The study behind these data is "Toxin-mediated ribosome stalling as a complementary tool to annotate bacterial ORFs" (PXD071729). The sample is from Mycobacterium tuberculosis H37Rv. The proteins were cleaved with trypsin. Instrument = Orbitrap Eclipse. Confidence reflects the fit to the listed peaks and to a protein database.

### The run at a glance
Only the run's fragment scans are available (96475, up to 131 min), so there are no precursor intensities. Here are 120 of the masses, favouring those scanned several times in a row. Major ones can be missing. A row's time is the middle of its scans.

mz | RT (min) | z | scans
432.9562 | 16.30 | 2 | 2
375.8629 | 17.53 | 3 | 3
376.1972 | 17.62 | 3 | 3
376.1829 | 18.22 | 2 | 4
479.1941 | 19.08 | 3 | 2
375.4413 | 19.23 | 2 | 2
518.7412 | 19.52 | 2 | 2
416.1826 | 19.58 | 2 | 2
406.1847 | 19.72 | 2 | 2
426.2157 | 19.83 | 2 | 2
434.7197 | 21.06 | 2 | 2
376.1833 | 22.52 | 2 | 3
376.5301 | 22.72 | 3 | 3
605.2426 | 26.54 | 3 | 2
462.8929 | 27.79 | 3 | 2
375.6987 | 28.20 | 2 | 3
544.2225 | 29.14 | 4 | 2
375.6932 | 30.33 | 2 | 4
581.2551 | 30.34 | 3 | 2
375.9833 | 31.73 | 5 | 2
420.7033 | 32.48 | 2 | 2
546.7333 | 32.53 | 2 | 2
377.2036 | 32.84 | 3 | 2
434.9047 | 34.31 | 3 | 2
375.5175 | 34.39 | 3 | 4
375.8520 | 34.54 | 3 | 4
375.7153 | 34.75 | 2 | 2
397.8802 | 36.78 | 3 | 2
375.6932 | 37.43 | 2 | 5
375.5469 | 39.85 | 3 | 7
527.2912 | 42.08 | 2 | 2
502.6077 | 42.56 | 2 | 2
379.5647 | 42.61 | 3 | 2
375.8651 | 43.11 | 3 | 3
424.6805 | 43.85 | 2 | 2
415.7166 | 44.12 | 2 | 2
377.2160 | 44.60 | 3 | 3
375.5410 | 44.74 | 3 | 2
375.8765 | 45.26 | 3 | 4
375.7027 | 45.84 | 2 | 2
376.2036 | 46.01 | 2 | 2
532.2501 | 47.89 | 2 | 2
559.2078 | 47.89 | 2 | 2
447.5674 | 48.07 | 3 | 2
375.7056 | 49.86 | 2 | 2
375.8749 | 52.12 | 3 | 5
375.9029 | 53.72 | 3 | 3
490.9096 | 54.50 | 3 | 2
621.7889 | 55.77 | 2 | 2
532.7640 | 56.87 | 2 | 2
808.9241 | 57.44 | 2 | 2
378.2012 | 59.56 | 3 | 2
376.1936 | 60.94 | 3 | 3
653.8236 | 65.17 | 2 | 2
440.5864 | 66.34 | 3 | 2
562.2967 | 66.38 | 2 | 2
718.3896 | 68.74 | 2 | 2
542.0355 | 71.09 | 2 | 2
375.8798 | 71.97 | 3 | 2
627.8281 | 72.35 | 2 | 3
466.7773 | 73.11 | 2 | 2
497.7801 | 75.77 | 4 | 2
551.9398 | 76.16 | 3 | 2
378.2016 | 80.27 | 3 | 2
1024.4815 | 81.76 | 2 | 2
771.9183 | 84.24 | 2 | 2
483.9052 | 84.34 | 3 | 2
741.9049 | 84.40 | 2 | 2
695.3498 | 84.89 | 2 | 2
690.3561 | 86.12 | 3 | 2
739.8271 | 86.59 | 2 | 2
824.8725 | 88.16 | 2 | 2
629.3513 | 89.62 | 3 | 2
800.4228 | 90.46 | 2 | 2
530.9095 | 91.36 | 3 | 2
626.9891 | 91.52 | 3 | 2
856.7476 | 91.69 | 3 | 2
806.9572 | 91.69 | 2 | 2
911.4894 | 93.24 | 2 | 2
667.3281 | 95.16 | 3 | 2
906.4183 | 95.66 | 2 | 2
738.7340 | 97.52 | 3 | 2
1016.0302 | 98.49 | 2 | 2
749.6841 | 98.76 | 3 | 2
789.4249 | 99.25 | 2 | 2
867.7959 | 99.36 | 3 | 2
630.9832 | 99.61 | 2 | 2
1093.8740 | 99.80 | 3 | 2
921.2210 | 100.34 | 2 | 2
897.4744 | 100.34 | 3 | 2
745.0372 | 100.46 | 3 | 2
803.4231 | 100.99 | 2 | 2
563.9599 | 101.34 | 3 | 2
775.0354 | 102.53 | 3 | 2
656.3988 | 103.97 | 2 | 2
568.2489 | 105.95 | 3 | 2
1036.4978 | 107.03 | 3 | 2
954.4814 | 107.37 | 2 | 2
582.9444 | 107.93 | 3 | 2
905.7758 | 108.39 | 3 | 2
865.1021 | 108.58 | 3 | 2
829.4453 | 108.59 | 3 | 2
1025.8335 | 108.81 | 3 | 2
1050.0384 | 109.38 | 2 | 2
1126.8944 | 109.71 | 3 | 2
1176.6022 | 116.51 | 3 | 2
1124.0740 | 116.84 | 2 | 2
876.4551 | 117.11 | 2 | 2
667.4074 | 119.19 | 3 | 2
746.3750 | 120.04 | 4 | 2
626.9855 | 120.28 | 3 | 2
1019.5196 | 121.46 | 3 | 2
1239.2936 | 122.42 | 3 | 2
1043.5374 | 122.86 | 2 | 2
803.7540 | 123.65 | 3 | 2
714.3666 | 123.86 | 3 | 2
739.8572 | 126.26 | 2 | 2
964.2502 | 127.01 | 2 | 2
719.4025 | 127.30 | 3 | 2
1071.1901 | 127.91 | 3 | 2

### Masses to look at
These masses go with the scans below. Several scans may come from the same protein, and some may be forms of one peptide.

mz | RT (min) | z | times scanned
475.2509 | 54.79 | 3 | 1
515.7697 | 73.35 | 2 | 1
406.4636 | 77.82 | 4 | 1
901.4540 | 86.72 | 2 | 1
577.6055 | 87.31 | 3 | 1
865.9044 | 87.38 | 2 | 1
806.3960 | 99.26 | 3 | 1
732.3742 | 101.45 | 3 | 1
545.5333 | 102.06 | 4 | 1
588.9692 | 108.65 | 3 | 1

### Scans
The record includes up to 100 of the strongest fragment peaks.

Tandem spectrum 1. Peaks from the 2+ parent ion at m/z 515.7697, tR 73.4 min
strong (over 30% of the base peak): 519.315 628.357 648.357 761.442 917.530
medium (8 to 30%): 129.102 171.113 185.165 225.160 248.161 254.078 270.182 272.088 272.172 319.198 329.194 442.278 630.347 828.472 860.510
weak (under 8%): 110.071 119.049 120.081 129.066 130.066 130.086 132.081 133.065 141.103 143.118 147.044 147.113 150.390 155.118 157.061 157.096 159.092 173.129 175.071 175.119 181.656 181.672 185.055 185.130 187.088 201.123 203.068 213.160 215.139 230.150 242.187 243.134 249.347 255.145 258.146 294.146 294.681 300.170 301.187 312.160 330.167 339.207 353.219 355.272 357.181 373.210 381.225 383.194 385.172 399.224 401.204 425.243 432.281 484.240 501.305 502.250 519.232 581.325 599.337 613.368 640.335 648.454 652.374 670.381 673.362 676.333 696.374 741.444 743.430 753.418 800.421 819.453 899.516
Marked peaks: 159.092 is imm(W) | 175.071 is a2 | 175.119 is y1 | 185.055 is b2-H2O | 203.068 is b2 | 255.145 is y2-NH3 | 272.088 is b3-H2O | 272.172 is y2 | 329.194 is y3 | 385.172 is b4-H2O | 442.278 is y4 | 628.357 is y5 | 741.444 is y6 | 828.472 is y7
Leading candidate: DSSIWIGPR, firm, 99%
Protein: Arginine deiminase (arcA, P9WQ05)
Probable co-eluting peptide: LGVIESLATK/2 at m/z 515.81, with 147.113 is y1 | 171.113 is b2 | 248.161 is y2 | 270.182 is b3 | 319.198 is y3 | 432.281 is y4 | 519.315 is y5 | 599.337 is b6 | 648.357 is y6 | 761.442 is y7 | 860.510 is y8 | 917.530 is y9

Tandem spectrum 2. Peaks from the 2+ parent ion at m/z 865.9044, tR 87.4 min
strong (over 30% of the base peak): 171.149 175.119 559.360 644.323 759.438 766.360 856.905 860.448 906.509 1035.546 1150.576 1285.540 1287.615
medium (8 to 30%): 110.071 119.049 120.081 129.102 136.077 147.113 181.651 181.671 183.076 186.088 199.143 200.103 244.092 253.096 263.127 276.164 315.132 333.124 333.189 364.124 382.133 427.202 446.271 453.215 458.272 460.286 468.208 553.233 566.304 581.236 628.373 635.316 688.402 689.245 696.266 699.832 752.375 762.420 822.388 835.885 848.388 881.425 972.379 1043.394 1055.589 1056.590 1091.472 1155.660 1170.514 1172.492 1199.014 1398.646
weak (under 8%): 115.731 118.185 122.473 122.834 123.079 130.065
Marked peaks: 110.071 is imm(H) | 120.081 is imm(F) | 175.119 is y1 | 183.076 is b2-NH3 | 200.103 is b2 | 244.092 is internal-QD | 253.096 is internal-HD | 315.132 is b3 | 333.189 is y3 | 446.271 is y4 | 559.360 is y5 | 581.236 is b5 | 635.316 is y11-H2O++ | 644.323 is y11++ | 688.402 is y6 | 696.266 is b6 | 699.832 is y12-H2O++ | 759.438 is y7 | 766.360 is y13++ | 856.905 is p-H2O++ | 906.509 is y8 | 972.379 is b8 | 1035.546 is y9 | 1043.394 is b9 | 1150.576 is y10 | 1285.540 is b11 | 1287.615 is y11 | 1398.646 is y12-H2O
Leading candidate: AQDEHDEFAELLASR, firm, 99%
Protein: Arginine deiminase (arcA, P9WQ05)

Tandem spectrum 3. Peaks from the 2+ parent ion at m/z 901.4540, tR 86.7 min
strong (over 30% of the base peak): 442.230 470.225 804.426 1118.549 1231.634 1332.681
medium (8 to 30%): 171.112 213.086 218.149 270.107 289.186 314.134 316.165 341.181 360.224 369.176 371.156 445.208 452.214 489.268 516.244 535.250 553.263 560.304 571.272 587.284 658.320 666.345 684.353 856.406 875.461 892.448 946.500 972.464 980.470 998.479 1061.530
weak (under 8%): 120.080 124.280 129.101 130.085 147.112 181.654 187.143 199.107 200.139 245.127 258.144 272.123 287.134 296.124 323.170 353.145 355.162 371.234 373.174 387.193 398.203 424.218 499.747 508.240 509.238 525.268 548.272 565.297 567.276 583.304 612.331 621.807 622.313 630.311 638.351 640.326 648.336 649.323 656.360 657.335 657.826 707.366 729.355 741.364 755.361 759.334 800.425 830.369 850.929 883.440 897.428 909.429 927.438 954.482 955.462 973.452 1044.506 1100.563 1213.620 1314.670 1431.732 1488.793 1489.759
Marked peaks: 120.080 is imm(F) | 129.101 is y1-H2O | 130.085 is y1-NH3 | 147.112 is y1 | 171.112 is a2 | 199.107 is b2 | 200.139 is y2-H2O | 213.086 is internal-PD | 218.149 is y2 | 245.127 is internal-PF | 258.144 is internal-GVT | 270.107 is internal-PDG | 272.123 is internal-DGV | 289.186 is y3 | 296.124 is b3-H2O | 314.134 is b3 | 316.165 is internal-APF | 353.145 is b4-H2O | 355.162 is internal-DAAP | 360.224 is y4 | 369.176 is internal-PDGV | 371.156 is b4 | 373.174 is internal-DGVT | 442.230 is a5 | 445.208 is internal-PFAE | 452.214 is b5-H2O | 470.225 is b5 | 489.268 is y5 | 516.244 is internal-PFAEA | 553.263 is b6-H2O | 560.304 is y6 | 571.272 is b6 | 587.284 is internal-PFAEAA | 656.360 is a7 | 666.345 is b7-H2O | 684.353 is b7 | 707.366 is y7 | 804.426 is y8 | 850.929 is y18++ | 856.406 is b9 | 875.461 is y9 | 892.448 is p-H2O++ | 909.429 is b10-H2O | 927.438 is b10 | 946.500 is y10 | 980.470 is b11-H2O | 998.479 is b11 | 1044.506 is y11-NH3 | 1061.530 is y11 | 1118.549 is y12 | 1213.620 is y13-H2O | 1231.634 is y13 | 1314.670 is y14-H2O | 1332.681 is y14 | 1431.732 is y15
Leading candidate: TPDGVTIGDAAPFAEAAAK, firm, 99%
Protein: Arginine deiminase (arcA, P9WQ05)

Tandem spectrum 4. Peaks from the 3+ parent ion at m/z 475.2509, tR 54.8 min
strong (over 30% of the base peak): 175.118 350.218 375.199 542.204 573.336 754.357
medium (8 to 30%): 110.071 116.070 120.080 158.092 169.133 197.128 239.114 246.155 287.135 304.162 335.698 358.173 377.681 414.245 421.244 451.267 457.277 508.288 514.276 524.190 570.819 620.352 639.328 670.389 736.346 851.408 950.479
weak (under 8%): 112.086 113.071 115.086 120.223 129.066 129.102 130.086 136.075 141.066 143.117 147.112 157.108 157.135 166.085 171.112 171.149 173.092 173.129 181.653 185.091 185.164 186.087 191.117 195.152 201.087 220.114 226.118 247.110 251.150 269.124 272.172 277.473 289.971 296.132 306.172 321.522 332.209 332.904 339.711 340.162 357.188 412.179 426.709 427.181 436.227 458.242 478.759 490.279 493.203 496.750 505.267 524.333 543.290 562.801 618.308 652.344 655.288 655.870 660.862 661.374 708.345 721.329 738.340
Marked peaks: 110.071 is imm(H) | 112.086 is imm(R-NH3) | 143.117 is internal-VA-CO | 157.108 is y1-H2O | 158.092 is y1-NH3 | 169.133 is internal-PV-CO | 171.112 is internal-VA | 173.092 is internal-AE-CO | 175.118 is y1 | 185.164 is a2 | 195.152 is b2-H2O | 197.128 is internal-PV | 201.087 is internal-AE | 239.114 is internal-HT | 251.150 is internal-IH | 287.135 is y2-NH3 | 304.162 is y2 | 332.209 is b3-H2O | 335.698 is y6++ | 350.218 is b3 | 357.188 is y3-H2O | 358.173 is y3-NH3 | 375.199 is y3 | 377.681 is b7++ | 451.267 is b4 | 490.279 is b5-H2O | 508.288 is b5 | 573.336 is y5 | 639.328 is b6 | 670.389 is y6 | 736.346 is b7-H2O | 754.357 is b7 | 851.408 is b8 | 950.479 is b9
Leading candidate: VIHTGMDPVVAER, firm, 99%
Protein: Arginine deiminase (arcA, P9WQ05)

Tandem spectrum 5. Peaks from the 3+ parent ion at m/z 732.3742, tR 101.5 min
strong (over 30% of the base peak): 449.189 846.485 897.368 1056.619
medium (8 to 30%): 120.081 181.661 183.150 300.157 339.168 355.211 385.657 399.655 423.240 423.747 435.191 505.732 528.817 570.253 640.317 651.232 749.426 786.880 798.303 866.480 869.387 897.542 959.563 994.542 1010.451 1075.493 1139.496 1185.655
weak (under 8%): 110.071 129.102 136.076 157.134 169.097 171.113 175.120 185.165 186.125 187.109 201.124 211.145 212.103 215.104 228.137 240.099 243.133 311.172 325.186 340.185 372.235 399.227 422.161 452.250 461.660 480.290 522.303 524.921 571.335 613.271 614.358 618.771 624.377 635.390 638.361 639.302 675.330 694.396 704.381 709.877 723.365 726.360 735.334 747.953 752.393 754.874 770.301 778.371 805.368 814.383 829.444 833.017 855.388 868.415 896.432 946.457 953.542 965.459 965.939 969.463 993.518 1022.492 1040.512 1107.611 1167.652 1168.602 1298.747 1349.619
Marked peaks: 110.071 is imm(H) | 120.081 is imm(F) | 175.120 is y1 | 183.150 is internal-PL-CO | 211.145 is internal-PL | 212.103 is internal-PN | 228.137 is internal-NL | 240.099 is b4++ | 243.133 is internal-IE | 325.186 is internal-LPN | 340.185 is internal-IEP | 399.655 is b7++ | 422.161 is b3 | 423.240 is y3 | 423.747 is y7++ | 449.189 is b8++ | 480.290 is y8++ | 505.732 is b9++ | 522.303 is y4 | 528.817 is y9++ | 570.253 is b10++ | 618.771 is b11++ | 635.390 is y5 | 651.232 is b6 | 675.330 is b12++ | 726.360 is p-H2O+++ | 749.426 is y6 | 770.301 is a7 | 798.303 is b7 | 829.444 is y7-NH3 | 846.485 is y7 | 897.368 is b8 | 946.457 is b9-CH4SO | 959.563 is y8 | 1010.451 is b9 | 1056.619 is y9 | 1075.493 is b10-CH4SO | 1139.496 is b10 | 1167.652 is y10-H2O | 1185.655 is y10 | 1298.747 is y11 | 1349.619 is b12
Leading candidate: M[Oxidation]HHGGDFVIEPLPNLVFTR, firm, 99%
Protein: Arginine deiminase (arcA, P9WQ05)

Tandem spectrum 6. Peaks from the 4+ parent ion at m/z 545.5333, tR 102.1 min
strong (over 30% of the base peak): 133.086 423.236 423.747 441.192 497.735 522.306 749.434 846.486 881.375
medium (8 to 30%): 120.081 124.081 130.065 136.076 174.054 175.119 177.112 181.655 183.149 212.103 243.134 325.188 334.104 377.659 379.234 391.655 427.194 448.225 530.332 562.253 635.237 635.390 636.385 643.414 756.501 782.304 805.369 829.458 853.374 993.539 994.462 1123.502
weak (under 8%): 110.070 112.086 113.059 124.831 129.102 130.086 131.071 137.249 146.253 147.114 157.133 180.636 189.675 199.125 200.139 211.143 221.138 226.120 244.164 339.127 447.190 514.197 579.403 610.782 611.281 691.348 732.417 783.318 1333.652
Compared with scan 5, the neutral mass is about 16.00 Da lighter. Recurring here: that scan's y1, y3, y4, y5, y6, y7 and y7++. Moved by the same mass, divided by the ion's charge: scan 5's b6 to 635.237, b7 to 782.304, b7++ to 391.655, b8 to 881.375, b8++ to 441.192.
Marked peaks: 110.070 is imm(H) | 112.086 is imm(R-NH3) | 120.081 is imm(F) | 175.119 is y1 | 183.149 is internal-PL-CO | 211.143 is internal-PL | 212.103 is internal-PN | 243.134 is internal-IE | 325.188 is internal-LPN | 391.655 is b7++ | 423.236 is y3 | 423.747 is y7++ | 441.192 is b8++ | 497.735 is b9++ | 522.306 is y4 | 562.253 is b10++ | 610.782 is b11++ | 611.281 is b11++ isotope | 635.237 is b6 | 635.390 is y5 | 749.434 is y6 | 782.304 is b7 | 829.458 is y7-NH3 | 846.486 is y7 | 853.374 is a8 | 881.375 is b8 | 994.462 is b9 | 1123.502 is b10 | 1333.652 is b12
Leading candidate: MHHGGDFVIEPLPNLVFTR, firm, 99%
Protein: Arginine deiminase (arcA, P9WQ05)

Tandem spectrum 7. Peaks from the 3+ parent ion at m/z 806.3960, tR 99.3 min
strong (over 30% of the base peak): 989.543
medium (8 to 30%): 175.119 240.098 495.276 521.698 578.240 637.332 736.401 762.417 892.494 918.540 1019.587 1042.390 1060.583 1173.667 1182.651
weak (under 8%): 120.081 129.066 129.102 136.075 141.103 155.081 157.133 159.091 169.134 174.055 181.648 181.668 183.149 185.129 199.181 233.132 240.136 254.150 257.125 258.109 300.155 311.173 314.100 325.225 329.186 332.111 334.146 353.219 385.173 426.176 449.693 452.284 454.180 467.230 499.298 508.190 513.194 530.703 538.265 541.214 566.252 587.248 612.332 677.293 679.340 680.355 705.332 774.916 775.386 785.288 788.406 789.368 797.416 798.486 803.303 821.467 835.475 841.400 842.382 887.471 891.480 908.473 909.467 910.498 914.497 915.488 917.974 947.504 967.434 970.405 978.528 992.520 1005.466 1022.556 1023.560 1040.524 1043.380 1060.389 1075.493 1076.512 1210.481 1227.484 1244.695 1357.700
Marked peaks: 136.075 is imm(Y) | 155.081 is internal-PG | 157.133 is internal-LA-CO | 159.091 is imm(W) | 175.119 is y1 | 185.129 is internal-LA | 240.098 is b2-H2O | 254.150 is internal-PGV | 258.109 is b2 | 311.173 is internal-NTL-H2O | 329.186 is internal-NTL | 353.219 is internal-ALAP | 426.176 is b3-H2O | 467.230 is y3 | 495.276 is y9++ | 538.265 is y4 | 541.214 is b4-H2O | 637.332 is y5 | 736.401 is y6 | 835.475 is y7 | 892.494 is y8 | 989.543 is y9 | 1042.390 is b9-H2O | 1043.380 is b9-NH3 | 1060.389 is b9 | 1060.583 is y10 | 1173.667 is y11 | 1227.484 is b11-NH3 | 1244.695 is y12
Leading candidate: EQWDDGNNTLALAPGVVVAYER, firm, 99%
Protein: Arginine deiminase (arcA, P9WQ05)

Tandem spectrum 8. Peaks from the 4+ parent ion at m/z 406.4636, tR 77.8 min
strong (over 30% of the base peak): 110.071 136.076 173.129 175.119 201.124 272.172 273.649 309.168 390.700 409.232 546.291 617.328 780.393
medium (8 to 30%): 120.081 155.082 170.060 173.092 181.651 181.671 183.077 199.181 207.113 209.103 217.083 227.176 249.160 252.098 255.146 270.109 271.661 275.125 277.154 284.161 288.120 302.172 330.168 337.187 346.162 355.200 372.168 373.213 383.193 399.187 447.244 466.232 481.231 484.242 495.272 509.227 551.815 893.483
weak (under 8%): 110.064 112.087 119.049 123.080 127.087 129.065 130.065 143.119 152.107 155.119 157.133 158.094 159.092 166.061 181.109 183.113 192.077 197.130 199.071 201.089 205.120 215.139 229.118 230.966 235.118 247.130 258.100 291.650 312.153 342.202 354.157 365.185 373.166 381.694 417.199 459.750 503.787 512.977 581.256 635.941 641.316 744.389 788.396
Marked peaks: 110.071 is imm(H) | 112.087 is imm(R-NH3) | 136.076 is imm(Y) | 158.094 is y1-NH3 | 173.092 is a2 | 173.129 is internal-SL-CO | 175.119 is y1 | 181.109 is internal-AH-CO | 183.077 is b2-H2O | 183.113 is internal-SL-H2O | 197.130 is internal-LT-H2O | 199.071 is internal-TD-H2O | 199.181 is internal-LI-CO | 201.089 is b2 | 201.124 is internal-SL | 205.120 is y3++ | 209.103 is internal-AH | 215.139 is internal-LT | 217.083 is internal-TD | 227.176 is internal-LI | 229.118 is internal-DL | 235.118 is internal-HP | 247.130 is internal-HH-CO | 249.160 is internal-IY-CO | 255.146 is y2-NH3 | 270.109 is b3-H2O | 272.172 is y2 | 273.649 is y4++ | 275.125 is internal-HH | 277.154 is internal-IY | 284.161 is internal-SLT-H2O | 288.120 is b3 | 302.172 is internal-SLT | 309.168 is y5++ | 330.168 is internal-LTD | 342.202 is internal-DLI | 346.162 is internal-AHH | 372.168 is internal-YAH | 383.193 is b4-H2O | 390.700 is y6++ | 409.232 is y3 | 417.199 is internal-SLTD | 447.244 is y7++ | 484.242 is b5-H2O | 495.272 is y8-NH3++ | 503.787 is y8++ | 509.227 is internal-YAHH | 546.291 is y4 | 617.328 is y5 | 780.393 is y6 | 893.483 is y7
Leading candidate: EASLTDLIYAHHPR, firm, 99%
Protein: Arginine deiminase (arcA, P9WQ05)

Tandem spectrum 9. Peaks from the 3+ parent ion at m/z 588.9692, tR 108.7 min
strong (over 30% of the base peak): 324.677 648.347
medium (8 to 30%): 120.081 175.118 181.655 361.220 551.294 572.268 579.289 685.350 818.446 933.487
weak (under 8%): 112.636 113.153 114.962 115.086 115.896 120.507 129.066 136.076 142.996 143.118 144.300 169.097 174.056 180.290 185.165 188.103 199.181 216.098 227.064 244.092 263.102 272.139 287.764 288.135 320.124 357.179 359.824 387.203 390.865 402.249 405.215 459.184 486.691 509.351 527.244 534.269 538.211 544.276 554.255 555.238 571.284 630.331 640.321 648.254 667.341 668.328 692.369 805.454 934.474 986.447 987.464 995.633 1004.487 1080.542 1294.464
Marked peaks: 120.081 is imm(F) | 175.118 is y1 | 188.103 is a2 | 216.098 is b2 | 244.092 is internal-DQ | 263.102 is internal-FD | 288.135 is internal-PW[Trp->Kynurenin] | 320.124 is internal-FDG | 324.677 is y5++ | 357.179 is internal-DQL | 361.220 is y3 | 387.203 is internal-PW[Trp->Kynurenin]V | 459.184 is b4 | 534.269 is y4-NH3 | 544.276 is a5 | 551.294 is y4 | 554.255 is b5-H2O | 555.238 is b5-NH3 | 572.268 is b5 | 630.331 is y5-H2O | 648.347 is y5 | 667.341 is b6-H2O | 668.328 is b6-NH3 | 685.350 is b6 | 818.446 is y7 | 933.487 is y8 | 1080.542 is y9
Leading candidate: NTDQLLFDGLPW[Trp->Kynurenin]VSR, good, 90%
Protein: Arginine deiminase (arcA, P9WQ05)

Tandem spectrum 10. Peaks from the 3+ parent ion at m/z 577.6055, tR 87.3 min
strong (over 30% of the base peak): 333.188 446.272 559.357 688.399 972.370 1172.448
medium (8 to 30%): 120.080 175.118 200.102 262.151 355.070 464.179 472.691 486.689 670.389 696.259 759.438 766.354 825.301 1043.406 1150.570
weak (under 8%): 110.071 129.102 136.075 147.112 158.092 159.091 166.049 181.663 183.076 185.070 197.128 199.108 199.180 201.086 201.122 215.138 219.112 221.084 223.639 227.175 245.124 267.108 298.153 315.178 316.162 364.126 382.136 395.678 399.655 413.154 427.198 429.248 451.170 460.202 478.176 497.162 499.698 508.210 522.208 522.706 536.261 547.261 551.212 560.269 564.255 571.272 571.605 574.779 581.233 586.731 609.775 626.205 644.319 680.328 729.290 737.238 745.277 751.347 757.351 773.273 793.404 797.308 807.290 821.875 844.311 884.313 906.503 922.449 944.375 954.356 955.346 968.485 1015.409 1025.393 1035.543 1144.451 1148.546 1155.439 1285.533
Same neutral mass as scan 2, in a different charge state and at about the same time. Recurring here: that scan's y5, y6, y7, y8, y9, y10, y11++ and y13++.
Marked peaks: 110.071 is imm(H) | 120.080 is imm(F) | 158.092 is y1-NH3 | 175.118 is y1 | 183.076 is b2-NH3 | 199.180 is internal-LL-CO | 200.102 is b2 | 201.086 is internal-AE | 219.112 is internal-FA | 223.639 is y4++ | 227.175 is internal-LL | 245.124 is y2-NH3 | 262.151 is y2 | 267.108 is internal-EH | 315.178 is y3-H2O | 316.162 is y3-NH3 | 333.188 is y3 | 364.126 is internal-DEH-H2O | 382.136 is internal-DEH | 413.154 is b7++ | 429.248 is y4-NH3 | 446.272 is y4 | 478.176 is b8-NH3++ | 486.689 is b8++ | 497.162 is internal-DEHD | 522.208 is b9++ | 522.706 is b9++ isotope | 559.357 is y5 | 571.605 is p-H2O+++ | 581.233 is b5 | 586.731 is b10++ | 644.319 is y11++ | 670.389 is y6-H2O | 688.399 is y6 | 696.259 is b6 | 757.351 is y13-H2O++ | 759.438 is y7 | 766.354 is y13++ | 797.308 is a7 | 807.290 is b7-H2O | 821.875 is y14-NH3++ | 825.301 is b7 | 906.503 is y8 | 944.375 is a8 | 954.356 is b8-H2O | 955.346 is b8-NH3 | 972.370 is b8 | 1015.409 is a9 | 1025.393 is b9-H2O | 1035.543 is y9 | 1043.406 is b9 | 1144.451 is a10 | 1150.570 is y10 | 1172.448 is b10 | 1285.533 is b11
Leading candidate: AQDEHDEFAELLASR, firm, 99%
Protein: Arginine deiminase (arcA, P9WQ05)

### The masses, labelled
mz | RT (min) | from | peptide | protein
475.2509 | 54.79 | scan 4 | VIHTGMDPVVAER | arcA
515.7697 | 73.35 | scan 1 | DSSIWIGPR | arcA
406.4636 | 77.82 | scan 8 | EASLTDLIYAHHPR | arcA
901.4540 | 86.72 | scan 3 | TPDGVTIGDAAPFAEAAAK | arcA
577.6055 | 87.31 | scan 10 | AQDEHDEFAELLASR | arcA
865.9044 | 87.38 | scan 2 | AQDEHDEFAELLASR | arcA
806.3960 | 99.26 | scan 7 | EQWDDGNNTLALAPGVVVAYER | arcA
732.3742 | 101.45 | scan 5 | M[Oxidation]HHGGDFVIEPLPNLVFTR | arcA
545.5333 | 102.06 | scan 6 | MHHGGDFVIEPLPNLVFTR | arcA
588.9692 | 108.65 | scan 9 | NTDQLLFDGLPW[Trp->Kynurenin]VSR | arcA

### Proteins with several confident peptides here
- Scans 1, 2, 3, 4, 5, 6, 7, 8, 9 and 10: 8 peptides of Arginine deiminase (arcA, P9WQ05). These scans cover residues 33-62, 144-171, 185-198, 299-317 and 326-360 of its 402 residues.